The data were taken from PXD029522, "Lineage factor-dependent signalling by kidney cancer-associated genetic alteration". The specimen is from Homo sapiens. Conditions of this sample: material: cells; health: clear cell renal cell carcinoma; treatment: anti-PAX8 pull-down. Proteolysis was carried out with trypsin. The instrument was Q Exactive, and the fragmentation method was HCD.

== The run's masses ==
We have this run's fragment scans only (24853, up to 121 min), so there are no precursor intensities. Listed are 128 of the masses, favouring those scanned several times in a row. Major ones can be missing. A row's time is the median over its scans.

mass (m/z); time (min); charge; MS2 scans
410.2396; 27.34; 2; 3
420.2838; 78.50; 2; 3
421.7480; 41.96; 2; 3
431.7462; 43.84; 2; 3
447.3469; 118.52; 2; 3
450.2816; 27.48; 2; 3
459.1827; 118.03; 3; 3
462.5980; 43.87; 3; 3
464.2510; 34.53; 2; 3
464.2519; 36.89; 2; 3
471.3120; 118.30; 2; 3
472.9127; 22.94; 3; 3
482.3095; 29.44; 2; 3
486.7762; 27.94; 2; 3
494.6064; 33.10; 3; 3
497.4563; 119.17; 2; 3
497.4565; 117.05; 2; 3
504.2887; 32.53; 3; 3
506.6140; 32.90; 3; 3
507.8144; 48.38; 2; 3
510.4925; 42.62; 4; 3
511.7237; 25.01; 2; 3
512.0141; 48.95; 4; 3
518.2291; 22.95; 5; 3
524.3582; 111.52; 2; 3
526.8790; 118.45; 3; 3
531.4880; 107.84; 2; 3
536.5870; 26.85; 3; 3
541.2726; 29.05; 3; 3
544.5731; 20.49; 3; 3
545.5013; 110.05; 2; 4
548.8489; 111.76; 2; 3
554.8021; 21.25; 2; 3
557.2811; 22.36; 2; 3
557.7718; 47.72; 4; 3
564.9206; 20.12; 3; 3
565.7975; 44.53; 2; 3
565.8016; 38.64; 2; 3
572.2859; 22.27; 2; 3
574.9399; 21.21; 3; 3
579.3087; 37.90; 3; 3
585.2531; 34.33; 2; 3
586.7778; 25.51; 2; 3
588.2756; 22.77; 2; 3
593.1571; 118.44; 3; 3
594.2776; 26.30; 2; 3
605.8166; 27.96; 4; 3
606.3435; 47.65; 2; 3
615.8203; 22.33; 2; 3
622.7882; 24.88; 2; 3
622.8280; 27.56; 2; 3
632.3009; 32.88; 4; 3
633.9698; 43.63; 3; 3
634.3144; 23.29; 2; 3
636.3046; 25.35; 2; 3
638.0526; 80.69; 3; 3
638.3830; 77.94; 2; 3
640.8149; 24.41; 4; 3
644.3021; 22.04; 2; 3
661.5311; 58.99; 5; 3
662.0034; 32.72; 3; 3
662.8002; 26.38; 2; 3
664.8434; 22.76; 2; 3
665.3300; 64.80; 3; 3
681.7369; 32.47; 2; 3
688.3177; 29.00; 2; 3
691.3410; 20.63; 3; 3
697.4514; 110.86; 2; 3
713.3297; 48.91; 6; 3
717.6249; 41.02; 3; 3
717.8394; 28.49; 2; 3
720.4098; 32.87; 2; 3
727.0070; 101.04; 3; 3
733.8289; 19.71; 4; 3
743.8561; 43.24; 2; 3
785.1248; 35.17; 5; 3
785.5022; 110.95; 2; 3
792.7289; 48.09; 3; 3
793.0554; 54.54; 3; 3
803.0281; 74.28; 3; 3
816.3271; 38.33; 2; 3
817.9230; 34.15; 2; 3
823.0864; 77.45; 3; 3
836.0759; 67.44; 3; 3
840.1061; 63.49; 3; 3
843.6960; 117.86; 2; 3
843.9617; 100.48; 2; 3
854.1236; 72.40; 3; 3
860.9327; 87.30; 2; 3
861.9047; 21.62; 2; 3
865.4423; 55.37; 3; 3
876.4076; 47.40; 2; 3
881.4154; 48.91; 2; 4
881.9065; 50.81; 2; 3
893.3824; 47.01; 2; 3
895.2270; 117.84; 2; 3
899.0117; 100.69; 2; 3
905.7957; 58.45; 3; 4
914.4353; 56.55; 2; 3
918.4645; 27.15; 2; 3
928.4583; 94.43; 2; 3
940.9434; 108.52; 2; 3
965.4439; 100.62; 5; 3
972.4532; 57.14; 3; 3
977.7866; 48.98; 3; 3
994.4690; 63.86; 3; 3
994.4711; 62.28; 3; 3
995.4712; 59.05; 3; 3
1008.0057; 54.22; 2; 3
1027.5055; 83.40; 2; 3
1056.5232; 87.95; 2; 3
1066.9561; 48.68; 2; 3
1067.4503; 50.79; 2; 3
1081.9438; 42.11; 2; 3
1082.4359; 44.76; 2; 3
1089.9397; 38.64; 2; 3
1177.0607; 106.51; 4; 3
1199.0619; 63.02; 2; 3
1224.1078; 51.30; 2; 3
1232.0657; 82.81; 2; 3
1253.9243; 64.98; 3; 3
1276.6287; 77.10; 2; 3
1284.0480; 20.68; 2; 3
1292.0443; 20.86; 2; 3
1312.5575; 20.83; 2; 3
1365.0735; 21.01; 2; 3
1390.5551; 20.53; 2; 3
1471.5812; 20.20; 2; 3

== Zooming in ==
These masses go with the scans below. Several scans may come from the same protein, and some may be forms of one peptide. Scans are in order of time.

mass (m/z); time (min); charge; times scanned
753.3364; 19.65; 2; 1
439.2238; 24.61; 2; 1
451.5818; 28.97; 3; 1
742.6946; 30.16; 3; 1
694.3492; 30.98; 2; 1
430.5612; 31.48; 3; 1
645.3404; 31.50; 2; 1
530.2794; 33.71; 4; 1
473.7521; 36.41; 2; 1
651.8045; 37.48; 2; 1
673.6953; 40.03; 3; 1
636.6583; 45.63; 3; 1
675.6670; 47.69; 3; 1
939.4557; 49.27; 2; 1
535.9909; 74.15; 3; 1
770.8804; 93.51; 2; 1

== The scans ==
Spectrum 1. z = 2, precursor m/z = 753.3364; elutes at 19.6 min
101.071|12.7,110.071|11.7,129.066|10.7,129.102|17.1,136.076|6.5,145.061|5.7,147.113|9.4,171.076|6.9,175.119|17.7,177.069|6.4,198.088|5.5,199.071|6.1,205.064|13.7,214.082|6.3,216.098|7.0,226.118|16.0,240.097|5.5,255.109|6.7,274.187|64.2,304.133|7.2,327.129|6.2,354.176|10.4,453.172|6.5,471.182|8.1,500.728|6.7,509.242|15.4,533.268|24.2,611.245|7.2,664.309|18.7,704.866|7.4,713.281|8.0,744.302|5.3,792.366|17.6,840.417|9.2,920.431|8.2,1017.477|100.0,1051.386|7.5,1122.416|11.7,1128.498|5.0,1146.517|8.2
Peak assignments:
  1017.477 y9
  274.187 y2
  533.268 y5
  664.309 y6
  175.119 y1
  792.366 y7
  226.118 PQ internal
  509.242 y9 2+
  101.071 a2
  129.066 b2
  354.176 PQQ internal
  920.431 y8
  1146.517 y10
  471.182 b6-H2O
  216.098 b3
  255.109 b4-H2O
  500.728 y9-NH3 2+
  145.061 SG internal
  198.088 b3-H2O
Best match: GASGSEPQQMGSDVR, probability 99%

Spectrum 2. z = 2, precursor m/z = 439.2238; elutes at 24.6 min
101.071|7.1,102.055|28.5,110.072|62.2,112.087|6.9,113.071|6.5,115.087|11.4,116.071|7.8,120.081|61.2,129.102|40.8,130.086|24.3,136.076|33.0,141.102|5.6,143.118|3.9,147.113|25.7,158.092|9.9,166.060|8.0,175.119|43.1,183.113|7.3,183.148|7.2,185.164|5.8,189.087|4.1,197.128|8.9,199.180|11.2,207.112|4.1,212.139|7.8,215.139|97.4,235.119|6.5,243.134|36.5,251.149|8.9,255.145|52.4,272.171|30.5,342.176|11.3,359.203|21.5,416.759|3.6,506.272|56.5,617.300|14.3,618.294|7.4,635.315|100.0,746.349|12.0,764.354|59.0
Peak assignments:
  635.315 y5
  215.139 a2
  120.081 imm(F)
  764.354 y6
  506.272 y4
  255.145 y2-NH3
  175.119 y1
  243.134 b2
  272.171 y2
  102.055 imm(E)
  359.203 y3
  617.300 y5-H2O
  746.349 y6-H2O
  342.176 y3-NH3
  158.092 y1-NH3
  112.087 imm(R-NH3)
Best match: LEEFSPR, probability 99%

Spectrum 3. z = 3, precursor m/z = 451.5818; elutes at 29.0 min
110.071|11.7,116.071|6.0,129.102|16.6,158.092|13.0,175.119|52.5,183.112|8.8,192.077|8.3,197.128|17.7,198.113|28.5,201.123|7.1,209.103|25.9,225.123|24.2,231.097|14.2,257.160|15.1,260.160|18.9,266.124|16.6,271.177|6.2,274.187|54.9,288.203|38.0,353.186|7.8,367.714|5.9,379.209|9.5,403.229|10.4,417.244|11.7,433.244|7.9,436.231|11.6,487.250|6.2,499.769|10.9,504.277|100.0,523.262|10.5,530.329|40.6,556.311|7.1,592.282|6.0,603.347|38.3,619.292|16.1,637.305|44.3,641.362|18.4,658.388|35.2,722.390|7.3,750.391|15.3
Peak assignments:
  504.277 y4
  274.187 y2
  175.119 y1
  637.305 b7
  603.347 y5
  209.103 b2
  266.124 b3
  619.292 b7-H2O
  750.391 b8
  257.160 y2-NH3
  231.097 TE internal
  158.092 y1-NH3
  110.071 imm(H)
  436.231 b5
  523.262 b6
  403.229 y3
  379.209 b4
  183.112 VT-H2O internal
  722.390 a8
  201.123 VT internal
  487.250 y4-NH3
Best match: AHGLGSNLVTEVR, probability 99%

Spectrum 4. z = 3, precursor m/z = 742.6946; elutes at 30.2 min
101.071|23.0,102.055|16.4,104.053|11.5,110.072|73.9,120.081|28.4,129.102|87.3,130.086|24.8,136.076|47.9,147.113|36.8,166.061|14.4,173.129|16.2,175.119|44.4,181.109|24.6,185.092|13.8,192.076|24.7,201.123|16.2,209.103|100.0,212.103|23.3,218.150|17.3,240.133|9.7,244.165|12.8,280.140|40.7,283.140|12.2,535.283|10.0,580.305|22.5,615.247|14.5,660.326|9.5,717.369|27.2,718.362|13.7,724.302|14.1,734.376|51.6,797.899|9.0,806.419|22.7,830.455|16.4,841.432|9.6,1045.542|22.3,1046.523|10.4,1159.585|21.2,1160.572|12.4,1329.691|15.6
Peak assignments:
  209.103 b2
  110.072 imm(H)
  136.076 imm(Y)
  175.119 y1
  280.140 b3
  717.369 y4
  181.109 a2
  212.103 PN internal
  101.071 imm(Q)
  806.419 y13 2+
  580.305 y3
  1045.542 y7
  1159.585 y8
  830.455 y5
  1329.691 y10
  615.247 b6
  283.140 PNA internal
  797.899 y13-NH3 2+
Best match: AHAYGDPNAGLNSQLHYK(glut)R, probability 90%

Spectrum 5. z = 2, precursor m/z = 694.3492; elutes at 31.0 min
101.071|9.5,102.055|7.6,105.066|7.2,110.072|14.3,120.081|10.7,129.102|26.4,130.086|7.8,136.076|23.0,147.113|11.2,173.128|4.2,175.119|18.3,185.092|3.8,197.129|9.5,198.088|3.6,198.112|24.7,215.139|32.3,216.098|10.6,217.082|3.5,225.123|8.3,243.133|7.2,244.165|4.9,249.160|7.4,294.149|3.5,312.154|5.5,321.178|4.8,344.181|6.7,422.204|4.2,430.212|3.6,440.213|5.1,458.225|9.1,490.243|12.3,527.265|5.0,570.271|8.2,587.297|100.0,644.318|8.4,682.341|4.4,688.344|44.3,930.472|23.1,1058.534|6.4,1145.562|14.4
Peak assignments:
  587.297 y5
  688.344 y6
  215.139 a2
  930.472 y7
  175.119 y1
  1145.562 y9
  490.243 y4
  216.098 SQ internal
  101.071 imm(Q)
  458.225 b4
  225.123 b2-H2O
  570.271 y5-NH3
  102.055 a1
  243.133 b2
  344.181 K(glut)T internal
  1058.534 y8
  312.154 b3-H2O
  440.213 b4-H2O
  682.341 b5-H2O
  185.092 PS internal
  198.088 SQ-H2O internal
  294.149 y5 2+
Best match: ELSQK(glut)TPPSMR, probability 90%

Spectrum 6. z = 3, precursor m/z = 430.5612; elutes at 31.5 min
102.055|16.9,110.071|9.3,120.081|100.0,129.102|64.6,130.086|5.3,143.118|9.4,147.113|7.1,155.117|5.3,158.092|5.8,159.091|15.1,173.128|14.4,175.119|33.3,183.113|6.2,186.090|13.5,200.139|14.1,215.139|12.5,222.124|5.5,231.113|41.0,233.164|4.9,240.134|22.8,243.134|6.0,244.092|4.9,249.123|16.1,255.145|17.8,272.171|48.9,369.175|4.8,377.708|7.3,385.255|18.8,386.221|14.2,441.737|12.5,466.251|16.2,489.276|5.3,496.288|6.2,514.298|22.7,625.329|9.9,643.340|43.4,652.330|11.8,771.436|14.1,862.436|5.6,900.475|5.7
Peak assignments:
  120.081 imm(F)
  272.171 y2
  643.340 y5
  175.119 y1
  514.298 y4
  385.255 y3
  255.145 y2-NH3
  102.055 a1
  249.123 a2
  386.221 y6 2+
  771.436 y6
  441.737 y7-H2O 2+
  215.139 LE-CO internal
  625.329 y5-H2O
  377.708 y6-NH3 2+
  496.288 y4-H2O
  243.134 LE internal
  158.092 y1-NH3
  900.475 y7
Best match: EFLEKEELPR, probability 99%

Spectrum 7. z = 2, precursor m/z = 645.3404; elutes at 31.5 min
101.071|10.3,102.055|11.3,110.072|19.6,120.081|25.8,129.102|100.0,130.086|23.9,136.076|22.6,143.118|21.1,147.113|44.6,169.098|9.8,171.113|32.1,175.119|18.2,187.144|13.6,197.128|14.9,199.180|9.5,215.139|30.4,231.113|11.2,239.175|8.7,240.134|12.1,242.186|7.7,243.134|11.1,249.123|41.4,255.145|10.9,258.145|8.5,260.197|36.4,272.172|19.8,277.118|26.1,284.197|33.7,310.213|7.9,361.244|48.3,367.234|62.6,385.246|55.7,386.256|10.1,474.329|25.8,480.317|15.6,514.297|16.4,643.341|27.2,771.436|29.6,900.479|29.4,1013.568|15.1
The same neutral mass as scan 6, at another charge and at about the same time. Shared peaks include that scan's y1, y2, y4, y5, y6 and y7.
Peak assignments:
  249.123 a2
  771.436 y6
  900.479 y7
  643.341 y5
  277.118 b2
  120.081 imm(F)
  272.172 y2
  175.119 y1
  514.297 y4
  1013.568 y8
  102.055 a1
  255.145 y2-NH3
Best match: EFLEKEELPR, probability 99%

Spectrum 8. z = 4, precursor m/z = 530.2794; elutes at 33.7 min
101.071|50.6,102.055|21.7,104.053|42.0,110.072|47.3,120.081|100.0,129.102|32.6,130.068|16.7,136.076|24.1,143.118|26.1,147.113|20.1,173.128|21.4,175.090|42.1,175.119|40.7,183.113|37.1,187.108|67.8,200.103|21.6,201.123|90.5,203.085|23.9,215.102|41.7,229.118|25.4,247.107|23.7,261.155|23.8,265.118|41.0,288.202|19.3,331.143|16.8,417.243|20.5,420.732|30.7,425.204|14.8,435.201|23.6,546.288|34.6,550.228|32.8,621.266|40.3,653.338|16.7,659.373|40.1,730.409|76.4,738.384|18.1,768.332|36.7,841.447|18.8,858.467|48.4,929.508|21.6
Peak assignments:
  201.123 a2
  101.071 imm(Q)
  110.072 imm(H)
  129.102 y1-H2O
  229.118 b2
  261.155 y2
  102.055 a1
  147.113 y1
  738.384 y13 2+
  653.338 y11 2+
  425.204 b4-H2O
Best match: EVVDVTGLNQSHLSQHLNK, probability 90%

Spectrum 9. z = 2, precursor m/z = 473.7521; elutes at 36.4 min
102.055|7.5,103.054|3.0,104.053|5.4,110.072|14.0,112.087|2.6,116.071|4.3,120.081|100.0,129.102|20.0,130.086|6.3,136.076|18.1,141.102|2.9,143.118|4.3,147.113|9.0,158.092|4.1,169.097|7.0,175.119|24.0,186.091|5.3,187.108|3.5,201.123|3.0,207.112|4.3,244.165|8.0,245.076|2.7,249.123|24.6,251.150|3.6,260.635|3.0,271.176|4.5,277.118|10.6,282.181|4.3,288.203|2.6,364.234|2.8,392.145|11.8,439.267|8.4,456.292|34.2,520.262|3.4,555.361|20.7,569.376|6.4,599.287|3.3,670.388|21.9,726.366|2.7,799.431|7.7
Peak assignments:
  120.081 imm(F)
  456.292 y4
  249.123 a2
  175.119 y1
  670.388 y6
  555.361 y5
  392.145 b3
  277.118 b2
  439.267 y4-NH3
  799.431 y7
  102.055 imm(E)
  169.097 PA internal
  271.176 y2-NH3
  282.181 PAL internal
  158.092 y1-NH3
  141.102 PA-CO internal
  245.076 ED internal
  288.203 y2
  112.087 imm(R-NH3)
Best match: FEDVPALR, probability 99%

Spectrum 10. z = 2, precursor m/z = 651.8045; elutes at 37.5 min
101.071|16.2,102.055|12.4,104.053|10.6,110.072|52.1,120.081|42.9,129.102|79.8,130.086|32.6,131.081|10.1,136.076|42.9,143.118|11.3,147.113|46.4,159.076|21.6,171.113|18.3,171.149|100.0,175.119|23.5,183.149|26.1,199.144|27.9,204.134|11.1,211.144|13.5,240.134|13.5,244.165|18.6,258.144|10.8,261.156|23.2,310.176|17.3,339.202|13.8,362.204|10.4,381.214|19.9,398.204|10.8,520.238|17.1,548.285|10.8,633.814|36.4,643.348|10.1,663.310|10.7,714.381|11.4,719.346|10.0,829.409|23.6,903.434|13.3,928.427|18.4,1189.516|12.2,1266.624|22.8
Peak assignments:
  129.102 y1-H2O
  147.113 y1
  136.076 imm(Y)
  130.086 y1-NH3
  829.409 y7
  381.214 y3
  171.113 b2
  310.176 y2
  1189.516 y11
  714.381 y6
  143.118 a2
  258.144 a3
  104.053 imm(M)
  643.348 y5
Best match: IGDGMN(deam)AYVAYK, probability 99%

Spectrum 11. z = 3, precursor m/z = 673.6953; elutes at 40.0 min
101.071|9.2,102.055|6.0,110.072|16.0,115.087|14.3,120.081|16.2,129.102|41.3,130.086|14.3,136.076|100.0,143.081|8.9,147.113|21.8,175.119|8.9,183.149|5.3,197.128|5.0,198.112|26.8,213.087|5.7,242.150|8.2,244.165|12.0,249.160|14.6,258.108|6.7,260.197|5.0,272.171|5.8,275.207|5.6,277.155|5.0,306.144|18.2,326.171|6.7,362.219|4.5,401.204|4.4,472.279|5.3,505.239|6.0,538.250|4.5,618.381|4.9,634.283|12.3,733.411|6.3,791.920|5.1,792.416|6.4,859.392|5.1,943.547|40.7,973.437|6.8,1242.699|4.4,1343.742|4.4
Peak assignments:
  136.076 imm(Y)
  129.102 y1-H2O
  943.547 y8
  147.113 y1
  306.144 b3
  249.160 YL-CO internal
  115.087 a2
  130.086 y1-NH3
  101.071 imm(Q)
  143.081 b2
  242.150 LQ internal
  326.171 PLD internal
  258.108 QE internal
  792.416 y13-NH3 2+
  733.411 y6
  102.055 imm(E)
  275.207 y2
  472.279 y8 2+
  791.920 y13-H2O 2+
  277.155 YL internal
  618.381 y5
  401.204 TGK(glut) internal
  1242.699 y10
  1343.742 y11
Best match: AAYLQETGK(glut)PLDETLKK, probability 85%

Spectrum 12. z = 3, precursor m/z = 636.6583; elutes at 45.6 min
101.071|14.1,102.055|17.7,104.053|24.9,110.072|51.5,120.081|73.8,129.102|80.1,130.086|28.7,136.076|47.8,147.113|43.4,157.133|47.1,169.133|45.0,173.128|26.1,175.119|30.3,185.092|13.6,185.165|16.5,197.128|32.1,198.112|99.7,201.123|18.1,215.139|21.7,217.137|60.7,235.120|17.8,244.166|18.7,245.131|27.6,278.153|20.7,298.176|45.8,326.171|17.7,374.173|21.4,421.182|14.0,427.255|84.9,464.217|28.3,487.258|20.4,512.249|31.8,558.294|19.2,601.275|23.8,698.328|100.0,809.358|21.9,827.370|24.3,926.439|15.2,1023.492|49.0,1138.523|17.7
Peak assignments:
  698.328 y6
  427.255 b3
  129.102 y1-H2O
  217.137 MI-CO internal
  110.072 imm(H)
  1023.492 y9
  157.133 a2
  169.133 PV-CO internal
  147.113 y1
  197.128 PV internal
  512.249 y9 2+
  130.086 y1-NH3
  464.217 y4
  245.131 MI internal
  104.053 imm(M)
  827.370 y7
  601.275 y5
  809.358 y7-H2O
  374.173 K(glut)M internal
  278.153 y2
  487.258 LK(glut)M internal
  558.294 b4
  235.120 PH internal
  102.055 imm(E)
  1138.523 y10
  326.171 PVE internal
  926.439 y8
  421.182 EPHG internal
Best match: ALK(glut)MIVDPVEPHGEMK, probability 90%

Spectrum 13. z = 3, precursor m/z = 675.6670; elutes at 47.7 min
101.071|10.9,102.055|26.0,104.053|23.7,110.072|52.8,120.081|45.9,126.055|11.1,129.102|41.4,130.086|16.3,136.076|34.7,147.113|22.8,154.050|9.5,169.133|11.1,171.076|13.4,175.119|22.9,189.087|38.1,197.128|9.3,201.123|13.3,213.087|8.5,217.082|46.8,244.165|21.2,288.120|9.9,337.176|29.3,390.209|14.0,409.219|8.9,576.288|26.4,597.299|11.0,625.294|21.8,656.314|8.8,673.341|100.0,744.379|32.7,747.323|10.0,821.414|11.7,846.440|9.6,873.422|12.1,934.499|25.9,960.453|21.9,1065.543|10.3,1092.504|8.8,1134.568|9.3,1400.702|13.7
Peak assignments:
  673.341 y5
  110.072 imm(H)
  217.082 b2
  189.087 a2
  744.379 y6
  337.176 y5 2+
  576.288 y4
  102.055 imm(E)
  934.499 b9
  104.053 imm(M)
  175.119 y1
  960.453 y8
  625.294 b6
  390.209 y3
  1400.702 y12
  201.123 SL internal
  873.422 y7
  821.414 b8
  169.133 PV-CO internal
  597.299 a6
  1065.543 b10
  288.120 b3
  1134.568 b11-H2O
  197.128 PV internal
  409.219 ASLH internal
  656.314 y5-NH3
Best match: SEASLHPVLMSEAPWNTR, probability 99%

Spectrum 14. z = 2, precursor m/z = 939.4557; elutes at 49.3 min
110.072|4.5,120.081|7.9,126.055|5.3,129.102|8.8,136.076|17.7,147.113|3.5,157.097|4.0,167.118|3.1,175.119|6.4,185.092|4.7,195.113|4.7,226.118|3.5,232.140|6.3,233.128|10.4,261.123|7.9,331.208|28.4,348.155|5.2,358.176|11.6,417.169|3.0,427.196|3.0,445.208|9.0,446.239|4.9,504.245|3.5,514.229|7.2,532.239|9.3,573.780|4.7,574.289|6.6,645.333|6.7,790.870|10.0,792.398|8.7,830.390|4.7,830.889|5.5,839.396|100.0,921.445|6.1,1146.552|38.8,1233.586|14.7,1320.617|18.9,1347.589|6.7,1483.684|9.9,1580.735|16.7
Peak assignments:
  839.396 y15 2+
  1146.552 y10
  331.208 y3
  1320.617 y12
  136.076 imm(Y)
  1580.735 y14
  1233.586 b11
  358.176 PPY internal
  233.128 PY-CO internal
  790.870 y14 2+
  1483.684 y13
  532.239 PPYSS internal
  445.208 SPPY internal
  129.102 VG-CO internal
  792.398 y7
  261.123 PY internal
  120.081 imm(F)
  574.289 y5
  175.119 y1
  232.140 y2
  921.445 y8
  830.889 y15-NH3 2+
  348.155 PYS internal
  446.239 y4
  830.390 y15-H2O 2+
  573.780 y10 2+
  185.092 SP internal
  195.113 PP internal
  157.097 VG internal
  226.118 PQ internal
  167.118 PP-CO internal
Best match: LSPPYSSPQEFAQDVGR, probability 99%

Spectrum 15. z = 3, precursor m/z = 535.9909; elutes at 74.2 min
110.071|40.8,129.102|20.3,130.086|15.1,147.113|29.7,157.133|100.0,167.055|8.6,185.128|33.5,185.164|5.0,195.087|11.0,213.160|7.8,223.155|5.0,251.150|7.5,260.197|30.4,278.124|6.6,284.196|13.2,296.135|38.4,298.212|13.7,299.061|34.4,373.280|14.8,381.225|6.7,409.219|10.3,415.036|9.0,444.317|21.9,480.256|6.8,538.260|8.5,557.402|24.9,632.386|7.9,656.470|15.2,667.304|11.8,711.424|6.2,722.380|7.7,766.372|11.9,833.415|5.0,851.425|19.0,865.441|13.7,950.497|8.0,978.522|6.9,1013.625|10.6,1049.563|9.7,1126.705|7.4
Peak assignments:
  157.133 a2
  110.071 imm(H)
  296.135 TGH internal
  185.128 b2
  260.197 y2
  147.113 y1
  557.402 y5
  444.317 y4
  129.102 y1-H2O
  851.425 b8
  656.470 y6
  130.086 y1-NH3
  373.280 y3
  298.212 LAL internal
  284.196 VLA internal
  195.087 GH internal
  1013.625 y9
  409.219 LTGH internal
  1049.563 b10
  950.497 b9
  632.386 y11 2+
  213.160 VL internal
  722.380 b7
  251.150 HL internal
  1126.705 y10
  480.256 b5
  278.124 TGH-H2O internal
  711.424 y13 2+
  185.164 VL-CO internal
  833.415 b8-H2O
  223.155 HL-CO internal
Best match: ALTGHLEEVVLALLK, probability 99%

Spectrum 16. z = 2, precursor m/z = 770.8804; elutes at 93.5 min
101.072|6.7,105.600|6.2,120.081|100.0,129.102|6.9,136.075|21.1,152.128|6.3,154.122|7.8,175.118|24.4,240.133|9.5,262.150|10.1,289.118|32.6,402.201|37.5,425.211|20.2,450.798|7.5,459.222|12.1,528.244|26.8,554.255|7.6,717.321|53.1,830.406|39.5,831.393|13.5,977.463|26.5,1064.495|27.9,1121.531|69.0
Peak assignments:
  1064.495 b9
  977.463 b8
  175.118 y1
  136.075 imm(Y)
  262.150 y2
Best match: YNRSDIMPSGRSR with an M+2 precursor, probability 70%

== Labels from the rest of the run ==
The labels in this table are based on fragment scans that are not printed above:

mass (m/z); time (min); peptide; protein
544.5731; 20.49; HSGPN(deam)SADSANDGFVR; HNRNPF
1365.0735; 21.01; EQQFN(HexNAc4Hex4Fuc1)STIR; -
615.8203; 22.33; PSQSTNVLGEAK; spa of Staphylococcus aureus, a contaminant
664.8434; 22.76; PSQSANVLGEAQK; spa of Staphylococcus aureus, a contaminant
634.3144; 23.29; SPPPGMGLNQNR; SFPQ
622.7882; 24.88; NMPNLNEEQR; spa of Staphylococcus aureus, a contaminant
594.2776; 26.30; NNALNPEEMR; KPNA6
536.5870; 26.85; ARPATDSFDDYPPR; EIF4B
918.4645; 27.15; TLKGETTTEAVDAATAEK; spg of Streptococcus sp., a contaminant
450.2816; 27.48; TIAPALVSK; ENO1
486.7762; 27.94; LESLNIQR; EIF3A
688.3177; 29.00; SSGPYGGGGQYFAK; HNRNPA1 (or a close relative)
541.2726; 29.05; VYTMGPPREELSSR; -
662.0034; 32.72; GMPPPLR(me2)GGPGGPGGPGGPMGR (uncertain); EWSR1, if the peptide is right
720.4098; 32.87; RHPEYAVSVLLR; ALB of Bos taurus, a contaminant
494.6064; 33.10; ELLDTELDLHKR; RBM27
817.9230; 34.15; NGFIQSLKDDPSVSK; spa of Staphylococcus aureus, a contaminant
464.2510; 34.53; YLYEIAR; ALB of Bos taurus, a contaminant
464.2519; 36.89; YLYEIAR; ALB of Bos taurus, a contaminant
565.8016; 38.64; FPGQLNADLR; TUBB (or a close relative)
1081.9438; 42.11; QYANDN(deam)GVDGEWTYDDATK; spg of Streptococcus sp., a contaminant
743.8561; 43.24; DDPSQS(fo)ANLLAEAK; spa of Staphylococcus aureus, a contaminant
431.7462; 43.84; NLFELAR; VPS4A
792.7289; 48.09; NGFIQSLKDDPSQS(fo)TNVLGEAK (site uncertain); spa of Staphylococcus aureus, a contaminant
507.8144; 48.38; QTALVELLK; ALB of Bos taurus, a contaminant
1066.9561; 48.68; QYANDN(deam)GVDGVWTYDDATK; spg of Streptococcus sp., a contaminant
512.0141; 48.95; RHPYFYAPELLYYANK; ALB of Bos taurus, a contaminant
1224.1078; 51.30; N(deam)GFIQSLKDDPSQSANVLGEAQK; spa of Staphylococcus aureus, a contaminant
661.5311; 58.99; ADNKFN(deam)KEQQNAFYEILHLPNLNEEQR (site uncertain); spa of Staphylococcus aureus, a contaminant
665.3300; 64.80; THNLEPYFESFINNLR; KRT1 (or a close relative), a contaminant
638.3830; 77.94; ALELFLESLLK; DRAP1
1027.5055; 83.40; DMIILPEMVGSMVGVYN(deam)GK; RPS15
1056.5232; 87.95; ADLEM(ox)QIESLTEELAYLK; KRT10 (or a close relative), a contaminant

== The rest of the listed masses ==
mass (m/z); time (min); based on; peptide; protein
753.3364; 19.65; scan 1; GASGSEPQQMGSDVR; WT1
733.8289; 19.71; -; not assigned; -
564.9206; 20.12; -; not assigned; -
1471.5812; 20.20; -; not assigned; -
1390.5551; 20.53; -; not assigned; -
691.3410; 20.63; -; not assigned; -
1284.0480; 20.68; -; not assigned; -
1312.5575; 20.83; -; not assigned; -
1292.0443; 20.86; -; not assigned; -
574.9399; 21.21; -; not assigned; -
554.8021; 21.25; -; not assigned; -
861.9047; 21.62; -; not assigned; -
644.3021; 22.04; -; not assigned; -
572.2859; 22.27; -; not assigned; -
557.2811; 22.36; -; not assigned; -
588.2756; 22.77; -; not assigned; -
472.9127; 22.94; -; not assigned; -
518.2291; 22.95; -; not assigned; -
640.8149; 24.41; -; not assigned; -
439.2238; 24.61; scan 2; LEEFSPR; TCF20 (or a close relative)
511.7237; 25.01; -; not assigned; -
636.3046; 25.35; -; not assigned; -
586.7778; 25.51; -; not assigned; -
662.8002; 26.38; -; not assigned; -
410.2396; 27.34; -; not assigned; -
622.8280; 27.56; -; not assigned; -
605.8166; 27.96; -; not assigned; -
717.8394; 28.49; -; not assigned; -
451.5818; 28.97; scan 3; AHGLGSNLVTEVR; HNF1B
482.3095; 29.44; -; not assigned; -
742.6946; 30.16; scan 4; AHAYGDPNAGLNSQLHYK(glut)R; TCF20
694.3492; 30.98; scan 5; ELSQK(glut)TPPSMR; ACTL6A (or a close relative)
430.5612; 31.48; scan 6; EFLEKEELPR; SNX1
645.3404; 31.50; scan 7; EFLEKEELPR; SNX1
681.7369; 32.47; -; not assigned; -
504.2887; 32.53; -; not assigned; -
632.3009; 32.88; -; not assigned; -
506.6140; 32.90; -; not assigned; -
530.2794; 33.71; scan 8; EVVDVTGLNQSHLSQHLNK; HNF1B
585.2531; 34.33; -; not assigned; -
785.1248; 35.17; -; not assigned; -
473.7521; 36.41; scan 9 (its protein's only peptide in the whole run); FEDVPALR; AIRIM (rests on one peptide)
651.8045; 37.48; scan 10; IGDGMN(deam)AYVAYK; SNX1
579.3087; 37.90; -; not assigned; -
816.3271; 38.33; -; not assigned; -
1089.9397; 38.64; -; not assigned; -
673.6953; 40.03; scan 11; AAYLQETGK(glut)PLDETLKK; ANXA1
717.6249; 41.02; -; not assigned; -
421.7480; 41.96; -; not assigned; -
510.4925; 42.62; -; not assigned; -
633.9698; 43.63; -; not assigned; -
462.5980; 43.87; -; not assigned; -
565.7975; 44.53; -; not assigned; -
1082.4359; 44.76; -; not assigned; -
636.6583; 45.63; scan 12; ALK(glut)MIVDPVEPHGEMK; TRIM28
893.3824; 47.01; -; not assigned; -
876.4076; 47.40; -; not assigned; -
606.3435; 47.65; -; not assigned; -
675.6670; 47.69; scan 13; SEASLHPVLMSEAPWNTR; ACTL6A
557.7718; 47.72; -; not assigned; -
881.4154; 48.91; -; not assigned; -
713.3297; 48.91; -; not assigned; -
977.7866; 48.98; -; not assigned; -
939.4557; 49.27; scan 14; LSPPYSSPQEFAQDVGR; TRIM28
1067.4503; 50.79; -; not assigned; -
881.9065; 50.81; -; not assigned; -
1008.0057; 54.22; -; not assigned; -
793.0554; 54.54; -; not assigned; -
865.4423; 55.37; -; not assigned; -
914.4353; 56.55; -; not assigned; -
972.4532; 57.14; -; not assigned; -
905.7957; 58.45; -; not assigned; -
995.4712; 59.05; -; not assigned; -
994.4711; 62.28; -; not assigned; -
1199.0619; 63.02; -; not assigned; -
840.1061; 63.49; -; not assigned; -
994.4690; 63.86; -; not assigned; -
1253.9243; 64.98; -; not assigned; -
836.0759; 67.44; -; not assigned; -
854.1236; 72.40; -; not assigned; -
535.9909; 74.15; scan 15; ALTGHLEEVVLALLK; ANXA1
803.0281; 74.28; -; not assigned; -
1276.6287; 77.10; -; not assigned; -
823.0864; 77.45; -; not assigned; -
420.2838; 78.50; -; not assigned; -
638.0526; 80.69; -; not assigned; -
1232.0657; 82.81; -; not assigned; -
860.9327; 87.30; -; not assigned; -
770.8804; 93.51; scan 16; YNRSDIMPSGRSR with an M+2 precursor (uncertain); PUM2, if the peptide is right
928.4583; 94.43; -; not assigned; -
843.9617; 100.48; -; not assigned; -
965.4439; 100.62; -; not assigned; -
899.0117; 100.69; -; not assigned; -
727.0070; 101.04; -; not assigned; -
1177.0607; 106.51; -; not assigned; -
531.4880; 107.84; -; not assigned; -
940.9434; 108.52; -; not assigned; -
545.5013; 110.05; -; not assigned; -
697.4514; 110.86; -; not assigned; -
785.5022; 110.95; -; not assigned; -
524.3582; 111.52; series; probably an ethoxylated polymer, in a series with steps of C2H4O; -
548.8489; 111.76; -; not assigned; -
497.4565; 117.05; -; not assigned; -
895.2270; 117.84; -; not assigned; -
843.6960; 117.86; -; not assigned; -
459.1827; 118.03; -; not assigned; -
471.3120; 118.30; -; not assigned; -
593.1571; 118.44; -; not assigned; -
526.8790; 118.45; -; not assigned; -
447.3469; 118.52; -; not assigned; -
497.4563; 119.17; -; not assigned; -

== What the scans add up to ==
- Scans 2 and 4: 2 peptides of Transcription factor 20 (TCF20, Q9UGU0). These scans cover residues 27-33 and 1069-1087 of its 1960 residues. 1 of the peptides could also come from a close relative.
- Scans 3 and 8: 2 peptides of Hepatocyte nuclear factor 1-beta (HNF1B, P35680). These scans cover residues 138-156 and 283-295 of its 557 residues.
- Scans 5 and 13: 2 peptides of Actin-like protein 6A (ACTL6A, O96019). These scans cover residues 113-130 and 367-377 of its 429 residues. 1 of the peptides could also come from a close relative.
- Scans 6, 7 and 10: 2 peptides of Sorting nexin-1 (SNX1, Q13596). These scans cover residues 155-166 and 263-272 of its 522 residues.
- Scans 11 and 15: 2 peptides of Annexin A1 (ANXA1, P04083). These scans cover residues 82-113 of its 346 residues.
- Scans 12 and 14: 2 peptides of Transcription intermediary factor 1-beta (TRIM28, Q13263). These scans cover residues 375-390 and 751-767 of its 835 residues.